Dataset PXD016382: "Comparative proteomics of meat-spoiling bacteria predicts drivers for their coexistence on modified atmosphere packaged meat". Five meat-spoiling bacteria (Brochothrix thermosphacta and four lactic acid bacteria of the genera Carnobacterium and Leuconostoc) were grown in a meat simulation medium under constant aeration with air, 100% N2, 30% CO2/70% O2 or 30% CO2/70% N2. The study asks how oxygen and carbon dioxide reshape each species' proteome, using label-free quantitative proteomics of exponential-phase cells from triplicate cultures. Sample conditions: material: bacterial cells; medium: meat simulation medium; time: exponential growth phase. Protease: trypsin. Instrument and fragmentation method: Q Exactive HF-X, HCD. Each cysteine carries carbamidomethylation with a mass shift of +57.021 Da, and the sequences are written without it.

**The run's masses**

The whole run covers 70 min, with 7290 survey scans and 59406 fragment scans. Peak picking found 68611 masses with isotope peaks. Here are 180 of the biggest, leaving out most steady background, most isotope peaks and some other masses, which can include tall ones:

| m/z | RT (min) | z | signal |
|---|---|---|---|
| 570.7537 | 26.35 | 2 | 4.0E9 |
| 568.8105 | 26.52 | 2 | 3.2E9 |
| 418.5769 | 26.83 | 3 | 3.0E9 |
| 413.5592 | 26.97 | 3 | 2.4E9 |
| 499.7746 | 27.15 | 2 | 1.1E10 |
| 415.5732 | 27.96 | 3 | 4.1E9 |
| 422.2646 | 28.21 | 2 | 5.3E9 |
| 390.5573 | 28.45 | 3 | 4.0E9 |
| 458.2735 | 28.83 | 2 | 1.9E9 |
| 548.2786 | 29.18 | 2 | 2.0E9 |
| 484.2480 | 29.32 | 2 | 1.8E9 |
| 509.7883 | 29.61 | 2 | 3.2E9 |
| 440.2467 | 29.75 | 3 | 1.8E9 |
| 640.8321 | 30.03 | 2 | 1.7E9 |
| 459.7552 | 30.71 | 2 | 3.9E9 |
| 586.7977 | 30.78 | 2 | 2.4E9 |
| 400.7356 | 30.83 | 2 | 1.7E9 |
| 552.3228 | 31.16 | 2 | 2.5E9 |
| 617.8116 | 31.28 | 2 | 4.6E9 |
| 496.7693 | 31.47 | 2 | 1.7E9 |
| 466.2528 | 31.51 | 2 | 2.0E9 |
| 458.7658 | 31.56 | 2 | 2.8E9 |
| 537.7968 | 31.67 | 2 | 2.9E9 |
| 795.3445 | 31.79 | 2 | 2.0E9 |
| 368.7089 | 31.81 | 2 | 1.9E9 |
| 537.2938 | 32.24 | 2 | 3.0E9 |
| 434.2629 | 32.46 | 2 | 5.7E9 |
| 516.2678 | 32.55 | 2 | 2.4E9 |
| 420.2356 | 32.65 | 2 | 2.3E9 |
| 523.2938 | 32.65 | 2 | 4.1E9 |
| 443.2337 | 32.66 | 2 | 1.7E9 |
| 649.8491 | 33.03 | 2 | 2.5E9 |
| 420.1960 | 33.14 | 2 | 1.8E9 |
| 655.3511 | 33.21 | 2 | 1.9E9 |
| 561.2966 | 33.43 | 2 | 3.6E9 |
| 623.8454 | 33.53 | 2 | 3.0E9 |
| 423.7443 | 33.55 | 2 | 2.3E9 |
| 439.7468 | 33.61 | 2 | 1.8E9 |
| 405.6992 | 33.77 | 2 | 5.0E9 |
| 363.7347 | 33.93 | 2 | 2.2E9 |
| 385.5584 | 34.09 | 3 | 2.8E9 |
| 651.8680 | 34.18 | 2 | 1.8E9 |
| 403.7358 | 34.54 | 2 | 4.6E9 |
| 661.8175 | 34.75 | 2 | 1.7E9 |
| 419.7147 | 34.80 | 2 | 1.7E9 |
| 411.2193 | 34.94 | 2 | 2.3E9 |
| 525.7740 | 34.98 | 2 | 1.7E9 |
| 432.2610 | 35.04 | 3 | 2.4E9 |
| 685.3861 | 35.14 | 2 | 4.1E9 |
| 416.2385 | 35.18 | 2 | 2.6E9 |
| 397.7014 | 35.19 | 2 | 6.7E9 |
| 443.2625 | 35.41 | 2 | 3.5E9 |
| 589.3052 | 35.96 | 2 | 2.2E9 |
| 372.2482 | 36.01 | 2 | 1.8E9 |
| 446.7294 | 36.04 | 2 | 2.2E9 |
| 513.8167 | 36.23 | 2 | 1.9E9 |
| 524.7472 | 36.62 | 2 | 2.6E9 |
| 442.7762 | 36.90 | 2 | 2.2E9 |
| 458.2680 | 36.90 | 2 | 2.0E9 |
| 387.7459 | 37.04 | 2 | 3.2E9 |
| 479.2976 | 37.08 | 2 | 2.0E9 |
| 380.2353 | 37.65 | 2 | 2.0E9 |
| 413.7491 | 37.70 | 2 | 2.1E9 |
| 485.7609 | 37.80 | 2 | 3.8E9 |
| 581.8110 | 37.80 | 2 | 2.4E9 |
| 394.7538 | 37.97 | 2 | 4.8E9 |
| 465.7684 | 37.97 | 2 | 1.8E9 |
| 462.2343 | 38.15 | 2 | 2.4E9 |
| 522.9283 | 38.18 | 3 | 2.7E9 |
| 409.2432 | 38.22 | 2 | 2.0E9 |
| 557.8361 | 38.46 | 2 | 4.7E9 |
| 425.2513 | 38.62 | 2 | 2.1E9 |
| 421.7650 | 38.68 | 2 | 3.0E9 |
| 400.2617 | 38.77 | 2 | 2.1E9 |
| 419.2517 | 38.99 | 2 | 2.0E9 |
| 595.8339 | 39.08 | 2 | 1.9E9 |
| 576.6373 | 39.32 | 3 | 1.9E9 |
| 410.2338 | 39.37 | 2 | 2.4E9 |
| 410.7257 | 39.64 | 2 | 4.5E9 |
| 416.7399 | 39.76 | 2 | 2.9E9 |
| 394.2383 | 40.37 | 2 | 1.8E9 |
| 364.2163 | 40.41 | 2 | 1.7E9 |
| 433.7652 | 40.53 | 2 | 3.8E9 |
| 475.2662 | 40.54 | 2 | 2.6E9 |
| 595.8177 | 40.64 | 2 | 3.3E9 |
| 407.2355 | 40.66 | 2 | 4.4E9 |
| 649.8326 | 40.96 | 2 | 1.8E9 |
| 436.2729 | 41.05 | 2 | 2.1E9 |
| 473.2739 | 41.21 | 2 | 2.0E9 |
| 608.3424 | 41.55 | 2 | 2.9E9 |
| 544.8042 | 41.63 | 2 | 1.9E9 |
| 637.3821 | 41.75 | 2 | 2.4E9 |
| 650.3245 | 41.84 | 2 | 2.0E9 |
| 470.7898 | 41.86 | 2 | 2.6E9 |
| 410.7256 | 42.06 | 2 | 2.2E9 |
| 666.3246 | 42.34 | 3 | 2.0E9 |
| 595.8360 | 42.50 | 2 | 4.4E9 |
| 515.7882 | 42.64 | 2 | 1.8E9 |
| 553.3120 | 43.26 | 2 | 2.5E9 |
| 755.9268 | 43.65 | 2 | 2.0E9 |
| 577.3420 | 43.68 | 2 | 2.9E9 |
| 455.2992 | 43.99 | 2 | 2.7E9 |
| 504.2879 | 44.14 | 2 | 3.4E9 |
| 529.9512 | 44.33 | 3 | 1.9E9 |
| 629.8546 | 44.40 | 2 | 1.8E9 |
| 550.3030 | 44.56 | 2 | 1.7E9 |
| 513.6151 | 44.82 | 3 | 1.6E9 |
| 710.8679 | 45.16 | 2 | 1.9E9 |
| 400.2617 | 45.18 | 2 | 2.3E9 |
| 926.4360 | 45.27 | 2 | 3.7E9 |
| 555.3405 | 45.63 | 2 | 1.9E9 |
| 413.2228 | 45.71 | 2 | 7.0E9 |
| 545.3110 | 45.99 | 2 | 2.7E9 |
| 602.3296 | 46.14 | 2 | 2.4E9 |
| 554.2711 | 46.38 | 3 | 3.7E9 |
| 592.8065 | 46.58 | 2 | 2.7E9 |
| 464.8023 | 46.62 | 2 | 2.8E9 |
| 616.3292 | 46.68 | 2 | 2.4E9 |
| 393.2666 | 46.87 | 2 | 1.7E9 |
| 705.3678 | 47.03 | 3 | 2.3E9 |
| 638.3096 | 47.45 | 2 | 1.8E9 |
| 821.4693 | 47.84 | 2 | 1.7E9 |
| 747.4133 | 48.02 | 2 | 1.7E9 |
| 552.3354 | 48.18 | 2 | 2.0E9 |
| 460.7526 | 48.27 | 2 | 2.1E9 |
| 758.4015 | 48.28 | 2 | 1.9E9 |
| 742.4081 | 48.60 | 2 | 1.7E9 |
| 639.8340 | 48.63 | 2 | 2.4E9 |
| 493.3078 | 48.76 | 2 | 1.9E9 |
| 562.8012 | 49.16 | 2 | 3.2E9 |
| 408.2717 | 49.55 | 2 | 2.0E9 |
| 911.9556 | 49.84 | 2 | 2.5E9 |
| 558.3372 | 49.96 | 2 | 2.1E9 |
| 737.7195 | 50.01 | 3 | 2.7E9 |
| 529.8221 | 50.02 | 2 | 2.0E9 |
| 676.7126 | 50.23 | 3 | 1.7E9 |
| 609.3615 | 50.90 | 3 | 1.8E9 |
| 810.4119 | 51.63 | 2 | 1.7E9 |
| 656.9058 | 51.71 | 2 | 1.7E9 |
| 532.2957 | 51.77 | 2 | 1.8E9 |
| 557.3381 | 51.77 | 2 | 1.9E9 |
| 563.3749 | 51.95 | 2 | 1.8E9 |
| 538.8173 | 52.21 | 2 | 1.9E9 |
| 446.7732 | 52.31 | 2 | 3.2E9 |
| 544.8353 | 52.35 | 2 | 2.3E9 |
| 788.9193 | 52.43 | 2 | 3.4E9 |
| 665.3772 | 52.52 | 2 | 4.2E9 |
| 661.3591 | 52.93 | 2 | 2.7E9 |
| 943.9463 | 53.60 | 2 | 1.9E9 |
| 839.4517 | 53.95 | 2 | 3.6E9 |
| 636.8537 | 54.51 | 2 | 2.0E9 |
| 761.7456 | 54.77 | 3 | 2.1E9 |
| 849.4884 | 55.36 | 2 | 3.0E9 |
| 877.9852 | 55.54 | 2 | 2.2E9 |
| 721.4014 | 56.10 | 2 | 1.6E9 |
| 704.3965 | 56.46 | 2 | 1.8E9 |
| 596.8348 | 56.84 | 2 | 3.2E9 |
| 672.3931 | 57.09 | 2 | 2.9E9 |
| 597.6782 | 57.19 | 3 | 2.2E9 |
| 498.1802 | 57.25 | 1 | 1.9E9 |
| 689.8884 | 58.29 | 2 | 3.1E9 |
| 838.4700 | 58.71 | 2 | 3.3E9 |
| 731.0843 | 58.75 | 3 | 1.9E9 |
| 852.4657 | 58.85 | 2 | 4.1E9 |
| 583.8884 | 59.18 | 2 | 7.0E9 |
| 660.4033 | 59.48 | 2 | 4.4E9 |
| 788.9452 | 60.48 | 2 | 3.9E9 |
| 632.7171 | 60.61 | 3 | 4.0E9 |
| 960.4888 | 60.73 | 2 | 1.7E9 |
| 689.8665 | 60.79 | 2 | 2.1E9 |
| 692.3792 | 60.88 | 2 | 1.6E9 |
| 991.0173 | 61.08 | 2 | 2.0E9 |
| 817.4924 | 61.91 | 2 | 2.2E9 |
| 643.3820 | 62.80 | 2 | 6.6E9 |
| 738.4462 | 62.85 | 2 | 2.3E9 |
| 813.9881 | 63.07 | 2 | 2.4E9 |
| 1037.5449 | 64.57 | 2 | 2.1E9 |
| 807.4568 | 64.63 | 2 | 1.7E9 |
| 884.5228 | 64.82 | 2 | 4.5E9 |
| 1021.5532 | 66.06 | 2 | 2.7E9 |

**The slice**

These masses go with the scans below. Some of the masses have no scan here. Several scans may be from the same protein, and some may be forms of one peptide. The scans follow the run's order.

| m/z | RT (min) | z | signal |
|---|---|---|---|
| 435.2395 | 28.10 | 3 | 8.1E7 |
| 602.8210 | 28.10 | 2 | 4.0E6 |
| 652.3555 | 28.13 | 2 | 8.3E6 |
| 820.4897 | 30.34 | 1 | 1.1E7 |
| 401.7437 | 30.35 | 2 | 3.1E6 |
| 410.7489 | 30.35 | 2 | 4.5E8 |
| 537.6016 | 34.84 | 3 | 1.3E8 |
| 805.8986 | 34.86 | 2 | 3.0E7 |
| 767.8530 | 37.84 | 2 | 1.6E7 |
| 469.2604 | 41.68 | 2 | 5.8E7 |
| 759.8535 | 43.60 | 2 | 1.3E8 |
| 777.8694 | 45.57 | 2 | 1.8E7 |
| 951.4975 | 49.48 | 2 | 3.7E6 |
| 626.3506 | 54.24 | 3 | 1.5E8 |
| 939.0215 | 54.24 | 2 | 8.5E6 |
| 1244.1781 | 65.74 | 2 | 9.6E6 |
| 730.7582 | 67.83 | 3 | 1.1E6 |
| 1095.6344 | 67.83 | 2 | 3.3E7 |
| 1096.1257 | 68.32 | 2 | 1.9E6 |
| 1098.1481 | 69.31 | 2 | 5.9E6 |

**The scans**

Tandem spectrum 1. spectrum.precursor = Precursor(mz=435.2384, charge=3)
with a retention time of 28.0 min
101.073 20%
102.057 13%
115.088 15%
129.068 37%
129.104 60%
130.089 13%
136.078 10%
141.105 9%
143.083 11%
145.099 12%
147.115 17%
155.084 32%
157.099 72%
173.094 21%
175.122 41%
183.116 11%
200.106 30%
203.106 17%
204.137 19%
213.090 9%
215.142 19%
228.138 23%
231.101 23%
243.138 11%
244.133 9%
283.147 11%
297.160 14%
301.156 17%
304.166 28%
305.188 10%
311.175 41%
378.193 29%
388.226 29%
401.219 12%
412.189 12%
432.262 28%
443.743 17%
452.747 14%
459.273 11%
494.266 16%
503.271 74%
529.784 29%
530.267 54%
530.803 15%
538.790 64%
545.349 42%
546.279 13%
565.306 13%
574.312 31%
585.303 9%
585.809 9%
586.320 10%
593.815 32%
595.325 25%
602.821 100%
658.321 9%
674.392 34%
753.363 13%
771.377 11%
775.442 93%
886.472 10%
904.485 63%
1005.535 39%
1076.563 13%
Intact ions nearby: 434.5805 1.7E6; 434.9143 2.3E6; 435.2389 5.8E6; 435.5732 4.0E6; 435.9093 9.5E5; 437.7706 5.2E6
Call: VGAATETELKER
Est. probability: 99%
From: Chaperonin GroEL (groL, A0A1D2LTB7)
Peak annotations: 175.122 [y1]; 304.166 [y2]; 432.262 [y3]; 545.349 [y4]; 674.392 [y5]; 775.442 [y6]; 388.226 [y6(2+)]; 904.485 [y7]; 452.747 [y7(2+)]; 1005.535 [y8]; 503.271 [y8(2+)]; 538.790 [y9(2+)]; 574.312 [y10(2+)]; 602.821 [y11(2+)]; 157.099 [b2]; 228.138 [b3]; 886.472 [y7-H2O]; 443.743 [y7-H2O(2+)]; 494.266 [y8-H2O(2+)]; 529.784 [y9-H2O(2+)]; 565.306 [y10-H2O(2+)]; 593.815 [y11-H2O(2+)]; 129.104 [a2]; 101.073 [GA-CO internal]; 115.088 [AA-CO internal]; 129.068 [GA internal]; 143.083 [AA internal]; 145.099 [AT-CO internal]; 155.084 [AT-H2O internal]; 173.094 [AT internal]; 200.106 [GAA internal]; 203.106 [TE-CO internal]; 213.090 [TE-H2O internal]; 215.142 [EL-CO internal]; 231.101 [TE internal]; 243.138 [EL internal]; 244.133 [AAT internal]; 301.156 [GAAT internal]; 102.057 [immonium E]

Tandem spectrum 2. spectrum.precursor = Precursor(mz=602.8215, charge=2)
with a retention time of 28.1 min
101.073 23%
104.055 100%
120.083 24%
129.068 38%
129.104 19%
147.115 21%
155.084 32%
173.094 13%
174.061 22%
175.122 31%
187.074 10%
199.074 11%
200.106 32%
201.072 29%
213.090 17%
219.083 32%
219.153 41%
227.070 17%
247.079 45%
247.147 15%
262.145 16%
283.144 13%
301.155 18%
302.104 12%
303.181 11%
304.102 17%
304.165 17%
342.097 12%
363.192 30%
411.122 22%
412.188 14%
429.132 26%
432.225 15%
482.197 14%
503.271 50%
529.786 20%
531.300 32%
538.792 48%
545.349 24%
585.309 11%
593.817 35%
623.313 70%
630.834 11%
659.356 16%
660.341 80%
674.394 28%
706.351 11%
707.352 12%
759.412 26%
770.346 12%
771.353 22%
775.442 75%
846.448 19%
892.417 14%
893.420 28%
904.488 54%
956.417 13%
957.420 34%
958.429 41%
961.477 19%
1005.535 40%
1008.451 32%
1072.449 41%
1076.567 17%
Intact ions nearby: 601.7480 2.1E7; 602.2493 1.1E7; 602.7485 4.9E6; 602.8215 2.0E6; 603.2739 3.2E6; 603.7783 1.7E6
Compared with scan 1, this peptide measures about 99.06 Da lighter. The two peak together, so the shorter may have broken off the longer in the ion source. The peaks in common include scan 1's y2, y4, y5, y6, y7, y8, y8(2+) and y9(2+). Shifted by that mass: scan 1's b3 to 129.068 (b2 here).
Call: GAATETELKER
Est. probability: 99%
From: Chaperonin GroEL (groL, A0A1D2LTB7)
Peak annotations: 175.122 [y1]; 304.165 [y2]; 545.349 [y4]; 674.394 [y5]; 775.442 [y6]; 904.488 [y7]; 1005.535 [y8]; 503.271 [y8(2+)]; 1076.567 [y9]; 538.792 [y9(2+)]; 129.068 [b2]; 200.106 [b3]; 301.155 [b4]; 529.786 [y9-H2O(2+)]; 283.144 [b4-H2O]; 412.188 [b5-H2O]; 101.073 [a2]; 593.817 [p-H2O(2+)]

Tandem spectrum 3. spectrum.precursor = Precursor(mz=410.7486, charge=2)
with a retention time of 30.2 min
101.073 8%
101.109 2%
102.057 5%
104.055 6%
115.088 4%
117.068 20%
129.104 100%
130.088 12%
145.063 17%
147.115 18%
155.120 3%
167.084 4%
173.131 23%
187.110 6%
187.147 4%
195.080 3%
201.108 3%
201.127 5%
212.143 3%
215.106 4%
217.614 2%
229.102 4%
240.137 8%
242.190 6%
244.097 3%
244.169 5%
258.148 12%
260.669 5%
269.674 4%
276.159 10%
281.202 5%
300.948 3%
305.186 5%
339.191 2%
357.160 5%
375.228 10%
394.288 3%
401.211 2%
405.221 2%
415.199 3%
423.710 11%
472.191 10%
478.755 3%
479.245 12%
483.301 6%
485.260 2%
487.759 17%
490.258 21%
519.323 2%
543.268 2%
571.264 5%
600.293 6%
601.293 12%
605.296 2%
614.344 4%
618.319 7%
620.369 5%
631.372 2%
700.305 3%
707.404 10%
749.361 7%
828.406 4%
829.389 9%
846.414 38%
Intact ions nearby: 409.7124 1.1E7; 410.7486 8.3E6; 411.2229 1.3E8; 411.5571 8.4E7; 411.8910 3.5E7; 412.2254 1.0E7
Call: ISTTITGK
Est. probability: 99%
From: Chaperonin GroEL (groL, A0A1D2LTB7)
Peak annotations: 147.115 [y1]; 305.186 [y3]; 519.323 [y5]; 620.369 [y6]; 707.404 [y7]; 201.127 [b2]; 129.104 [y1-H2O]; 130.088 [y1-NH3]; 187.110 [y2-NH3]; 173.131 [a2]; 101.109 [immonium K]

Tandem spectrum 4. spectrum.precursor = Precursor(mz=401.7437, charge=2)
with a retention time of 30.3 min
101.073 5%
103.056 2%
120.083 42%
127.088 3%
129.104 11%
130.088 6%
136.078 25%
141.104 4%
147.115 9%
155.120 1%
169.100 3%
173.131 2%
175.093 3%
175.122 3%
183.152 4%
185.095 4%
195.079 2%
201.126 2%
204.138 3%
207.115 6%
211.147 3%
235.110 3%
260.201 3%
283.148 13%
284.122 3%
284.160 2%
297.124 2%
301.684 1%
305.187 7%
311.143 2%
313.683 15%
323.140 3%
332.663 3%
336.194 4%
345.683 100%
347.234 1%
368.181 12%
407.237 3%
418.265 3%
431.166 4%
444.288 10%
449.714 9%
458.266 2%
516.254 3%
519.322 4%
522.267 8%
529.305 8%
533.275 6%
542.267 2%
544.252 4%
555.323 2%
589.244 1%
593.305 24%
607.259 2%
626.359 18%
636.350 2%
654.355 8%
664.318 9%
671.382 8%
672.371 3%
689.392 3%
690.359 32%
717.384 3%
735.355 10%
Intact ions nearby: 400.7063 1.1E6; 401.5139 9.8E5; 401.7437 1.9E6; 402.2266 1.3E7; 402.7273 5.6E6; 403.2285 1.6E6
Call: IST[Dehydrated]TITGK
Est. probability: 40%
From: Chaperonin GroEL (groL, A0A1D2LTB7), if the peptide is right
Peak annotations: 147.115 [y1]; 204.138 [y2]; 305.187 [y3]; 519.322 [y5]; 301.684 [y6(2+)]; 689.392 [y7]; 201.126 [b2]; 129.104 [y1-H2O]; 130.088 [y1-NH3]; 671.382 [y7-H2O]; 672.371 [y7-NH3]; 336.194 [y7-H2O(2+)]; 173.131 [a2]

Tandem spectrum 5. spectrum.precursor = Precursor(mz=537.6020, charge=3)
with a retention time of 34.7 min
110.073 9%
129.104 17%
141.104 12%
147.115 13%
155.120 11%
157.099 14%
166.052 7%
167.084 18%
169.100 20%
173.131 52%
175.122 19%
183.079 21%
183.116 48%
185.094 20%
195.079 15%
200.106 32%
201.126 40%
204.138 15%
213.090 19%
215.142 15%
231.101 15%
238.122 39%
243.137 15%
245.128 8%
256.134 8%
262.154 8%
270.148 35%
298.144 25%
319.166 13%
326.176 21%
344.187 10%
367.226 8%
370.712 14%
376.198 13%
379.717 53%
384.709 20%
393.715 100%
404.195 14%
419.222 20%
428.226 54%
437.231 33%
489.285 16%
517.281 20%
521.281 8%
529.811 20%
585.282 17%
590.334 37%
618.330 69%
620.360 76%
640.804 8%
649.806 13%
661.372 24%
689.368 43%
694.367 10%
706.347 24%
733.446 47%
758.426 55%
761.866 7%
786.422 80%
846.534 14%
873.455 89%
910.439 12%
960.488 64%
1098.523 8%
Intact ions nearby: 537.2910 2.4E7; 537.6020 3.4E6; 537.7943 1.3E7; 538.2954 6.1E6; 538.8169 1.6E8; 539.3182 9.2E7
Call: AQLEASTSEFDREK
Est. probability: 90%
From: Chaperonin GroEL (groL, A0A1D2LTB7)
Peak annotations: 147.115 [y1]; 694.367 [y5]; 910.439 [y7]; 1098.523 [y9]; 585.282 [y10(2+)]; 649.806 [y11(2+)]; 706.347 [y12(2+)]; 200.106 [b2]; 129.104 [y1-H2O]; 640.804 [y11-H2O(2+)]; 761.866 [y13-NH3(2+)]; 183.079 [b2-NH3]

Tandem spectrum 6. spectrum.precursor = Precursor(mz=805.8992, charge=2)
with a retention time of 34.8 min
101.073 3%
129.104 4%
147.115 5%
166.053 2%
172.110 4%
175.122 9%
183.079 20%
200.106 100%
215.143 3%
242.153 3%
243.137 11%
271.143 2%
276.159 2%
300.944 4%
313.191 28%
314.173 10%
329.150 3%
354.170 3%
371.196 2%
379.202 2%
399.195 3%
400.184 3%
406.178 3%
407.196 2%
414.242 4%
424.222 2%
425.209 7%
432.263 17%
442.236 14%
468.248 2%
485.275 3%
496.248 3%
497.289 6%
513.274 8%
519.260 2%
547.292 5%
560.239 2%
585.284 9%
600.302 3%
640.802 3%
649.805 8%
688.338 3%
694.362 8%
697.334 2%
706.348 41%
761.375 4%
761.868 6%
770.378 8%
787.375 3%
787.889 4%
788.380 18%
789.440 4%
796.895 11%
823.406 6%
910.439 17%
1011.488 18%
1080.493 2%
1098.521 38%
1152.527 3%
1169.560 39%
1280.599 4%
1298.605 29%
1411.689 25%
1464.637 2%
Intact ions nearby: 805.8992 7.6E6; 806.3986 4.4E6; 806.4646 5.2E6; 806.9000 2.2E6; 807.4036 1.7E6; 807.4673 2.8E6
The same neutral mass as scan 5, in a different charge state and at about the same time. The peaks in common include scan 5's b2, y1, y5, y7, y9, y10(2+), y11(2+) and y12(2+).
Call: AQLEASTSEFDREK
Est. probability: 99%
From: Chaperonin GroEL (groL, A0A1D2LTB7)
Peak annotations: 147.115 [y1]; 276.159 [y2]; 432.263 [y3]; 547.292 [y4]; 694.362 [y5]; 823.406 [y6]; 910.439 [y7]; 1011.488 [y8]; 1098.521 [y9]; 1169.560 [y10]; 585.284 [y10(2+)]; 1298.605 [y11]; 649.805 [y11(2+)]; 1411.689 [y12]; 706.348 [y12(2+)]; 770.378 [y13(2+)]; 200.106 [b2]; 313.191 [b3]; 442.236 [b4]; 513.274 [b5]; 600.302 [b6]; 129.104 [y1-H2O]; 1152.527 [y10-NH3]; 1280.599 [y11-H2O]; 640.802 [y11-H2O(2+)]; 761.375 [y13-H2O(2+)]; 761.868 [y13-NH3(2+)]; 183.079 [b2-NH3]; 424.222 [b4-H2O]; 425.209 [b4-NH3]; 496.248 [b5-NH3]; 172.110 [a2]; 414.242 [a4]; 485.275 [a5]; 796.895 [p-H2O(2+)]; 215.143 [LE-CO internal]; 242.153 [QL internal]; 243.137 [LE internal]; 314.173 [LEA internal]; 371.196 [QLE internal]; 101.073 [immonium Q]

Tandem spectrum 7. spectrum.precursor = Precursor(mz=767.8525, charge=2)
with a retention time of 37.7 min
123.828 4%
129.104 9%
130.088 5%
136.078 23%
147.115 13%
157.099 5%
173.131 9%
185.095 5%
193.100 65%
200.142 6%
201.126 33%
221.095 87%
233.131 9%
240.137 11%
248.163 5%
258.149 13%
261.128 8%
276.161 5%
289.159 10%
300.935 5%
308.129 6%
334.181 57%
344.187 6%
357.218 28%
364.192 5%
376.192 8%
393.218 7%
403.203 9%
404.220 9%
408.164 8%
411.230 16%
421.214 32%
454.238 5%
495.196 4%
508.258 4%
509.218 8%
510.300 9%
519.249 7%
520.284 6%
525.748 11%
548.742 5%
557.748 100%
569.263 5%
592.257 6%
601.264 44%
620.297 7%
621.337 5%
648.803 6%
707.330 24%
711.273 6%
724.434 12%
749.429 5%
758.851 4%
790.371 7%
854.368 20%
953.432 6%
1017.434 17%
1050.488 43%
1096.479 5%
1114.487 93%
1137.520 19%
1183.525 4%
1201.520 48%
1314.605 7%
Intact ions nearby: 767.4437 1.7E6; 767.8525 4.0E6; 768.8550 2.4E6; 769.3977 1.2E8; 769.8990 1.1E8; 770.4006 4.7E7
Call: GYLSPYM[Oxidation]STDQEK
Est. probability: 99%
From: Chaperonin GroEL (groL, A0A1D2LTB7)
Peak annotations: 147.115 [y1]; 276.161 [y2]; 404.220 [y3]; 519.249 [y4]; 620.297 [y5]; 707.330 [y6]; 854.368 [y7]; 1017.434 [y8]; 509.218 [y8(2+)]; 1114.487 [y9]; 557.748 [y9(2+)]; 1201.520 [y10]; 601.264 [y10(2+)]; 1314.605 [y11]; 221.095 [b2]; 334.181 [b3]; 421.214 [b4]; 129.104 [y1-H2O]; 130.088 [y1-NH3]; 258.149 [y2-H2O]; 790.371 [y7-CH4SO]; 953.432 [y8-CH4SO]; 1050.488 [y9-CH4SO]; 1096.479 [y9-H2O]; 525.748 [y9-CH4SO(2+)]; 548.742 [y9-H2O(2+)]; 1137.520 [y10-CH4SO]; 569.263 [y10-CH4SO(2+)]; 592.257 [y10-H2O(2+)]; 648.803 [y11-H2O(2+)]; 403.203 [b4-H2O]; 193.100 [a2]; 393.218 [a4]; 758.851 [p-H2O(2+)]; 157.099 [SP-CO internal]; 173.131 [LS-CO internal]; 185.095 [SP internal]; 201.126 [LS internal]; 233.131 [PY-CO internal]; 261.128 [PY internal]; 364.192 [YLS internal]; 408.164 [PYM[Oxidation] internal]; 495.196 [SPYM[Oxidation] internal]; 711.273 [PYM[Oxidation]STD internal]; 136.078 [immonium Y]

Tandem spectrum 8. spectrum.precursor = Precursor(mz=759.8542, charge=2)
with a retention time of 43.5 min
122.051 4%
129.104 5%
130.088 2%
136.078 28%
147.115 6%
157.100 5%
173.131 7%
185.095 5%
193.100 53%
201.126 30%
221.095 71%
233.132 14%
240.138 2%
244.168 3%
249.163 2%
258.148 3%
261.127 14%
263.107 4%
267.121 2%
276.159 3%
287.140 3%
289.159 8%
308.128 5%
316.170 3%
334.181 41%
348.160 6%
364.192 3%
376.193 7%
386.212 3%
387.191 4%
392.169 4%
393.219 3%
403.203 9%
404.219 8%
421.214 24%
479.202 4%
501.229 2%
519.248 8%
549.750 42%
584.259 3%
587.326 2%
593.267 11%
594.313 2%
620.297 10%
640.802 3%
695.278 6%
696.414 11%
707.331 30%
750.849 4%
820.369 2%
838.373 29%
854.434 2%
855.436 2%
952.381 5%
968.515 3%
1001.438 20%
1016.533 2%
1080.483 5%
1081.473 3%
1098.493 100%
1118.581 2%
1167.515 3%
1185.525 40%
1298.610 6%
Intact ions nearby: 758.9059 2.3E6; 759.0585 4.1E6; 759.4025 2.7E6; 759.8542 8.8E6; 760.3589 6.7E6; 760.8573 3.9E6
Compared with scan 7, the neutral mass is about 16.00 Da lighter. Recurring here: that scan's b3, b4, y1, y2, y3, y4, y5 and y6. Shifted by that mass, divided by the ion's charge: scan 7's y7 to 838.373, y8 to 1001.438, y9 to 1098.493, y9(2+) to 549.750, y10 to 1185.525.
Call: GYLSPYMSTDQEK
Est. probability: 99%
From: Chaperonin GroEL (groL, A0A1D2LTB7)
Peak annotations: 147.115 [y1]; 276.159 [y2]; 404.219 [y3]; 519.248 [y4]; 620.297 [y5]; 707.331 [y6]; 838.373 [y7]; 1001.438 [y8]; 1098.493 [y9]; 549.750 [y9(2+)]; 1185.525 [y10]; 593.267 [y10(2+)]; 1298.610 [y11]; 221.095 [b2]; 334.181 [b3]; 421.214 [b4]; 129.104 [y1-H2O]; 130.088 [y1-NH3]; 258.148 [y2-H2O]; 386.212 [y3-H2O]; 387.191 [y3-NH3]; 820.369 [y7-H2O]; 1080.483 [y9-H2O]; 1081.473 [y9-NH3]; 1167.515 [y10-H2O]; 584.259 [y10-H2O(2+)]; 640.802 [y11-H2O(2+)]; 316.170 [b3-H2O]; 403.203 [b4-H2O]; 193.100 [a2]; 393.219 [a4]; 750.849 [p-H2O(2+)]; 157.100 [SP-CO internal]; 173.131 [LS-CO internal]; 185.095 [SP internal]; 201.126 [LS internal]; 233.132 [PY-CO internal]; 261.127 [PY internal]; 348.160 [SPY internal]; 364.192 [YLS internal]; 392.169 [PYM internal]; 479.202 [SPYM internal]; 695.278 [PYMSTD internal]; 136.078 [immonium Y]

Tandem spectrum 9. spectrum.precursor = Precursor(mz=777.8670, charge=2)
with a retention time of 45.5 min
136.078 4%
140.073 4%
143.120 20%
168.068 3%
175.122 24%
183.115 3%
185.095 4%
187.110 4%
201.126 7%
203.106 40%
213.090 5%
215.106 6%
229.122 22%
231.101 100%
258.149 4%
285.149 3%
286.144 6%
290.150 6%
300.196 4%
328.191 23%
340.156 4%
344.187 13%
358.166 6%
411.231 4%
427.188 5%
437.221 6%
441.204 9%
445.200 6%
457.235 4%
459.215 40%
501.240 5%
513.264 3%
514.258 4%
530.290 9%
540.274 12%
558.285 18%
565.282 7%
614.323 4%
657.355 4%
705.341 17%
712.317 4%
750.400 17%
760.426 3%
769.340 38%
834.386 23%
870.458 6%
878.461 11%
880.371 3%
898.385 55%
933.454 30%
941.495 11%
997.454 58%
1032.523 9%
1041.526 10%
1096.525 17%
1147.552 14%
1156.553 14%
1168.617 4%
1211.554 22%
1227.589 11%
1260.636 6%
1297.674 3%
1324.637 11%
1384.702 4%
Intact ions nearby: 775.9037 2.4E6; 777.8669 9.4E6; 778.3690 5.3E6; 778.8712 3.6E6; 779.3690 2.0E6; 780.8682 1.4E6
Call: TELDVVEGM[Oxidation]QFDR
Est. probability: 99%
From: Chaperonin GroEL (groL, A0A1D2LTB7)
Peak annotations: 175.122 [y1]; 290.150 [y2]; 437.221 [y3]; 565.282 [y4]; 712.317 [y5]; 769.340 [y6]; 898.385 [y7]; 997.454 [y8]; 1096.525 [y9]; 1211.554 [y10]; 1324.637 [y11]; 231.101 [b2]; 344.187 [b3]; 459.215 [b4]; 558.285 [b5]; 657.355 [b6]; 705.341 [y6-CH4SO]; 834.386 [y7-CH4SO]; 880.371 [y7-H2O]; 933.454 [y8-CH4SO]; 1032.523 [y9-CH4SO]; 1147.552 [y10-CH4SO]; 1260.636 [y11-CH4SO]; 213.090 [b2-H2O]; 441.204 [b4-H2O]; 540.274 [b5-H2O]; 203.106 [a2]; 530.290 [a5]; 187.110 [DV-CO internal]; 201.126 [LD-CO internal]; 215.106 [DV internal]; 229.122 [LD internal]; 286.144 [VEG internal]; 328.191 [LDV internal]; 340.156 [ELD-H2O internal]; 358.166 [ELD internal]; 457.235 [ELDV internal]

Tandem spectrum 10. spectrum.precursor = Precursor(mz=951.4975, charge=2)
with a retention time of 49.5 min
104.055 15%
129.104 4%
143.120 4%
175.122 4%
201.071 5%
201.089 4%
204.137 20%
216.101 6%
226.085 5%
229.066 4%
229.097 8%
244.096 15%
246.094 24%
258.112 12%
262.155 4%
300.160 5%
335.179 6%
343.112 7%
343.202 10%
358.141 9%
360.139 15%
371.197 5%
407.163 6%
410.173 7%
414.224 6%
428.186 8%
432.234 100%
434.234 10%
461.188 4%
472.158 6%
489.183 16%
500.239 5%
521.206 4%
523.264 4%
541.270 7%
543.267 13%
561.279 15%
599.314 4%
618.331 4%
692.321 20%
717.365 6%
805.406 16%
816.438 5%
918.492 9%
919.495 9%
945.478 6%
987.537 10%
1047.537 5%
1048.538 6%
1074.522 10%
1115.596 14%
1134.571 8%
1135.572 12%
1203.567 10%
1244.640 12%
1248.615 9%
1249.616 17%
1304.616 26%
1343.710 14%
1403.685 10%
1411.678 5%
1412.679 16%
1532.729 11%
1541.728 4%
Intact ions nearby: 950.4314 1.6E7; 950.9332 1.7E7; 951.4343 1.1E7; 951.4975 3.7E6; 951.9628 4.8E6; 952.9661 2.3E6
Call: ENTTIVEGAGQALNIESR
Est. probability: 90%
From: Chaperonin GroEL (groL, A0A1D2LTB7)
Peak annotations: 175.122 [y1]; 262.155 [y2]; 618.331 [y5]; 987.537 [y9]; 1115.596 [y11]; 1244.640 [y12]; 1343.710 [y13]; 244.096 [b2]; 226.085 [b2-H2O]; 428.186 [b4-H2O]; 541.270 [b5-H2O]; 216.101 [a2]
Further peaks fit a co-eluting peptide: MNNEYNSEIIMEPMGK (2+), giving 204.137 [y2]; 246.094 [b2]; 335.179 [y3]; 360.139 [b3]; 432.234 [y4]; 489.183 [b4]; 561.279 [y5]; 692.321 [y6]; 805.406 [y7]; 918.492 [y8]; 1047.537 [y9]; 1134.571 [y10]; 1248.615 [y11]; 1411.678 [y12]

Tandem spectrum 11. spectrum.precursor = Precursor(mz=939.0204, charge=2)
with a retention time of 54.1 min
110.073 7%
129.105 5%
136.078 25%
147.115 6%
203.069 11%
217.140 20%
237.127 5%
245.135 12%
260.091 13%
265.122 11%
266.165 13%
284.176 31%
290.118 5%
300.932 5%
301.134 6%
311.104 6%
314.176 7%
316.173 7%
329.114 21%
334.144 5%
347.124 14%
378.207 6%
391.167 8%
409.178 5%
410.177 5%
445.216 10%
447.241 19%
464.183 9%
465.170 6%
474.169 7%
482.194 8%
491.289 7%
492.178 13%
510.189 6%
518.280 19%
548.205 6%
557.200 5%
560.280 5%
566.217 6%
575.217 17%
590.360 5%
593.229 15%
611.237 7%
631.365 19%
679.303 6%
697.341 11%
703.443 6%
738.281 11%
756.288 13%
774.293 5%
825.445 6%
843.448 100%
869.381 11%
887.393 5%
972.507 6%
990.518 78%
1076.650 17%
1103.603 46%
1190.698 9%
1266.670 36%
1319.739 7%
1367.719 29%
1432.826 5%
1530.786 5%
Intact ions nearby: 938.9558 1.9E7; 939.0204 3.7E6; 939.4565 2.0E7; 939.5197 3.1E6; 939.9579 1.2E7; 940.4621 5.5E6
Call: MIAELENPYILVTDKK
Est. probability: 99%
From: Chaperonin GroEL (groL, A0A1D2LTB7)
Peak annotations: 147.115 [y1]; 491.289 [y4]; 590.360 [y5]; 703.443 [y6]; 1076.650 [y9]; 1190.698 [y10]; 1319.739 [y11]; 1432.826 [y12]; 245.135 [b2]; 316.173 [b3]; 445.216 [b4]; 129.105 [y1-H2O]; 217.140 [a2]; 136.078 [immonium Y]
Further peaks fit a co-eluting peptide: SDGSYTYLFPDIAYHK (2+), giving 203.069 [b2]; 260.091 [b3]; 284.176 [y2]; 347.124 [b4]; 447.241 [y3]; 510.189 [b5]; 518.280 [y4]; 611.237 [b6]; 631.365 [y5]; 843.448 [y7]; 887.393 [b8]; 990.518 [y8]; 1103.603 [y9]; 1266.670 [y10]; 1367.719 [y11]; 1530.786 [y12]

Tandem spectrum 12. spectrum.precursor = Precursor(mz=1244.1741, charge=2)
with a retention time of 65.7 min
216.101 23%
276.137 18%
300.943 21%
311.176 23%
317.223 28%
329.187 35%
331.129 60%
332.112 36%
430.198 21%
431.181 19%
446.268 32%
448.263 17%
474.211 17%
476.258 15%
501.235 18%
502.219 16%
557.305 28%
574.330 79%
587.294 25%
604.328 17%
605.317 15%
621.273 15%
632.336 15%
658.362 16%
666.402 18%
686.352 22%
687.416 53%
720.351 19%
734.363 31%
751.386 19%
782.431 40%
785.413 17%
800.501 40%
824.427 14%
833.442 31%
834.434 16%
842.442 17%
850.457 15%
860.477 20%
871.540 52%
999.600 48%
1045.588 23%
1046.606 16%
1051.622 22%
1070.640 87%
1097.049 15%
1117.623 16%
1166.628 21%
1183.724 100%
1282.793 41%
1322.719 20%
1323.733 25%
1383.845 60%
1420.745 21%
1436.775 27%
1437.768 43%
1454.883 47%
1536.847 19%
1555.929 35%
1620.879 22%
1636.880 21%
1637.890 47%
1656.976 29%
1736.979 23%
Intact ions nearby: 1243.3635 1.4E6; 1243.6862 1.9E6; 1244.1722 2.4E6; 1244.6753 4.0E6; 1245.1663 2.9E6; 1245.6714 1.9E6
Call: TNDVAGDGTTTATVLAQALIQEGLK
Est. probability: 99%
From: Chaperonin GroEL (groL, A0A1D2LTB7)
Peak annotations: 317.223 [y3]; 446.268 [y4]; 574.330 [y5]; 687.416 [y6]; 800.501 [y7]; 871.540 [y8]; 999.600 [y9]; 1070.640 [y10]; 1183.724 [y11]; 1282.793 [y12]; 1383.845 [y13]; 1454.883 [y14]; 1555.929 [y15]; 1656.976 [y16]; 216.101 [b2]; 331.129 [b3]; 430.198 [b4]; 501.235 [b5]; 557.305 [y5-NH3]

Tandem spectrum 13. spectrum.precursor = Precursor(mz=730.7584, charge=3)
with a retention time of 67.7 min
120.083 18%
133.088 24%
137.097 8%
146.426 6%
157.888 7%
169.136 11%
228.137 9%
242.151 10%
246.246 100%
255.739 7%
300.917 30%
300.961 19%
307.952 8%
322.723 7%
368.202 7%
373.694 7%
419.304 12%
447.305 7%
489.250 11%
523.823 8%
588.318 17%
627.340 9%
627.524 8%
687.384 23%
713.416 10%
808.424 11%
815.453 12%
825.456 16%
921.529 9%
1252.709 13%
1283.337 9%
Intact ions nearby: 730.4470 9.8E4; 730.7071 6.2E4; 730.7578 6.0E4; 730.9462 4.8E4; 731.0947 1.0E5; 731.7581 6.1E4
Call: INNIQEILPVLQQVVEQGR
Est. probability: 90%
From: Chaperonin GroEL (groL, A0A1D2LTB7)
Peak annotations: 489.250 [y4]; 588.318 [y5]; 687.384 [y6]; 815.453 [y7]; 1252.709 [y11]; 228.137 [b2]; 825.456 [b7]; 808.424 [b7-NH3]; 921.529 [b8-NH3]

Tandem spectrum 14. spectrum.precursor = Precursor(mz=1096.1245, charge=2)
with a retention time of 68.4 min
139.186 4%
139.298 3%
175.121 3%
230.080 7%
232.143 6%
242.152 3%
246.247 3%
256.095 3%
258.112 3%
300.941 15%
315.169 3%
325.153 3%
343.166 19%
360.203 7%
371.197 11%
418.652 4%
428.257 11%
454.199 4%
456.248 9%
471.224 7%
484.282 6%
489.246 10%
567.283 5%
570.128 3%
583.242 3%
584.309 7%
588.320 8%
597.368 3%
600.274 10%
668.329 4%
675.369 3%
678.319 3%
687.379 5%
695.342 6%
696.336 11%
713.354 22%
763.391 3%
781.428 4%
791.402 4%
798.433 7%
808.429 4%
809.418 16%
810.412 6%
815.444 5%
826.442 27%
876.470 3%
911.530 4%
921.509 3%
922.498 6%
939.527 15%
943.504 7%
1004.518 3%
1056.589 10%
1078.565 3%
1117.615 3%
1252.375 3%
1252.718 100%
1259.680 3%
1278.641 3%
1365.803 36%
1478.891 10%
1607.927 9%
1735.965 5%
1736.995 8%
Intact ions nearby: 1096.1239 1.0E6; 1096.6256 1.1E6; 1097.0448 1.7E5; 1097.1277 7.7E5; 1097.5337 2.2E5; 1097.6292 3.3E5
Relative to scan 13, the neutral mass is about 0.98 Da heavier. Recurring here: that scan's y4, y5, y6, y7 and y11. Moved by the same mass: scan 13's b7 to 826.442.
Call: IN[Deamidated]NIQEILPVLQQVVEQGR
Est. probability: 60%
Competing matches: INN[Deamidated]IQEILPVLQQVVEQGR 35%
Too few site-determining ions to place the modification firmly.
From: Chaperonin GroEL (groL, A0A1D2LTB7)
Peak annotations for the leading candidate: 175.121 [y1]; 232.143 [y2]; 360.203 [y3]; 489.246 [y4]; 588.320 [y5]; 687.379 [y6]; 815.444 [y7]; 943.504 [y8]; 1056.589 [y9]; 1252.718 [y11]; 1365.803 [y12]; 1478.891 [y13]; 1607.927 [y14]; 1735.965 [y15]; 343.166 [b3]; 456.248 [b4]; 584.309 [b5]; 713.354 [b6]; 826.442 [b7]; 939.527 [b8]; 325.153 [b3-H2O]; 567.283 [b5-NH3]; 695.342 [b6-H2O]; 696.336 [b6-NH3]; 808.429 [b7-H2O]; 809.418 [b7-NH3]; 921.509 [b8-H2O]; 922.498 [b8-NH3]; 315.169 [a3]; 428.257 [a4]; 911.530 [a8]; 230.080 [N[Deamidated]N internal]; 242.152 [IQ internal]; 258.112 [QE internal]; 371.197 [IQE internal]; 471.224 [N[Deamidated]NIQ internal]; 484.282 [IQEI internal]

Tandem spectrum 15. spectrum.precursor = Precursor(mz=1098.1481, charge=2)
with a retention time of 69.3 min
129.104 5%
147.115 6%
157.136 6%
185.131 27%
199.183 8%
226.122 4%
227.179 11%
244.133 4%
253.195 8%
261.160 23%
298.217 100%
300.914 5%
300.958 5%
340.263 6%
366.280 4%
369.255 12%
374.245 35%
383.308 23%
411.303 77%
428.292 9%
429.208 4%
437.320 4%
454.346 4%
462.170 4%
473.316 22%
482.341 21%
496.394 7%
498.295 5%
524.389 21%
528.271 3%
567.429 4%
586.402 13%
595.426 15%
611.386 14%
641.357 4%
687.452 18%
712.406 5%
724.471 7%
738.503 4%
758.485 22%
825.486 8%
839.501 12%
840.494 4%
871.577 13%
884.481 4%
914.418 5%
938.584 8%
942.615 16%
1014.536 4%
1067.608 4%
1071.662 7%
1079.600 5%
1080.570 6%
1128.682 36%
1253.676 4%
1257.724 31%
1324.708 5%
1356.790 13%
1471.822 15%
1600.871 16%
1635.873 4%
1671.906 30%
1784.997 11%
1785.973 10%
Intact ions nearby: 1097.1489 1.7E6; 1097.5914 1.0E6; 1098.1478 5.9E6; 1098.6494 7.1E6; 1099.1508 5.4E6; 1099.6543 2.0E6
Call: ALLIIAEDVEGEALATLVLNK
Est. probability: 99%
From: Chaperonin GroEL (groL, A0A1D2LTB7)
Peak annotations: 147.115 [y1]; 261.160 [y2]; 374.245 [y3]; 473.316 [y4]; 586.402 [y5]; 687.452 [y6]; 758.485 [y7]; 871.577 [y8]; 942.615 [y9]; 1071.662 [y10]; 1128.682 [y11]; 1257.724 [y12]; 1356.790 [y13]; 1471.822 [y14]; 1600.871 [y15]; 1671.906 [y16]; 1784.997 [y17]; 185.131 [b2]; 298.217 [b3]; 411.303 [b4]; 524.389 [b5]; 595.426 [b6]; 724.471 [b7]; 839.501 [b8]; 1067.608 [b10]; 1253.676 [b12]; 1324.708 [b13]; 129.104 [y1-H2O]; 244.133 [y2-NH3]; 884.481 [y17-NH3(2+)]; 157.136 [a2]; 383.308 [a4]; 496.394 [a5]; 567.429 [a6]; 199.183 [LL-CO internal]; 227.179 [LL internal]; 340.263 [LLI internal]; 429.208 [IAED internal]

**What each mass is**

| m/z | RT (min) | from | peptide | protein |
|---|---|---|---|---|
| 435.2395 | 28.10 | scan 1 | VGAATETELKER | groL |
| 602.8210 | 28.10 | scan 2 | GAATETELKER | groL |
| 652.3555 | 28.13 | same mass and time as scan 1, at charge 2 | VGAATETELKER | groL |
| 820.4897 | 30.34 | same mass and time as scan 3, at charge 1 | ISTTITGK | groL |
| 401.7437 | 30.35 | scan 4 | IST[Dehydrated]TITGK (only a guess) | groL, if the peptide is right |
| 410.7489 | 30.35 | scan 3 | ISTTITGK | groL |
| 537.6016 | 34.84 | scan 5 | AQLEASTSEFDREK | groL |
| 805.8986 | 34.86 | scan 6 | AQLEASTSEFDREK | groL |
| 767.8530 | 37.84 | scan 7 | GYLSPYM[Oxidation]STDQEK | groL |
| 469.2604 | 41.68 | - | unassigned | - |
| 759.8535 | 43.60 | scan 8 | GYLSPYMSTDQEK | groL |
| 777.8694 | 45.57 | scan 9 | TELDVVEGM[Oxidation]QFDR | groL |
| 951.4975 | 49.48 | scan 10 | ENTTIVEGAGQALNIESR | groL |
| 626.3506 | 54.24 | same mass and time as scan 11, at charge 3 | MIAELENPYILVTDKK | groL |
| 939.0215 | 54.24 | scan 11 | MIAELENPYILVTDKK | groL |
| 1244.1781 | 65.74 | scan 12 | TNDVAGDGTTTATVLAQALIQEGLK | groL |
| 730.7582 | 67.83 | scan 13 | INNIQEILPVLQQVVEQGR | groL |
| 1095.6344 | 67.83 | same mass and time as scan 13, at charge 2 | INNIQEILPVLQQVVEQGR | groL |
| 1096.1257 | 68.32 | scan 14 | IN[Deamidated]NIQEILPVLQQVVEQGR (site uncertain) | groL |
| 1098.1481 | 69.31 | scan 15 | ALLIIAEDVEGEALATLVLNK | groL |

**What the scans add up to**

- Scans 1, 2, 3, 5, 6, 7, 8, 9, 10, 11, 12, 13, 14 and 15: 11 peptides of Chaperonin GroEL (groL, A0A1D2LTB7). These scans cover residues 80-104, 133-140, 183-264, 326-343, 349-362 and 379-390 of its 542 residues. Scan 4 may belong here too.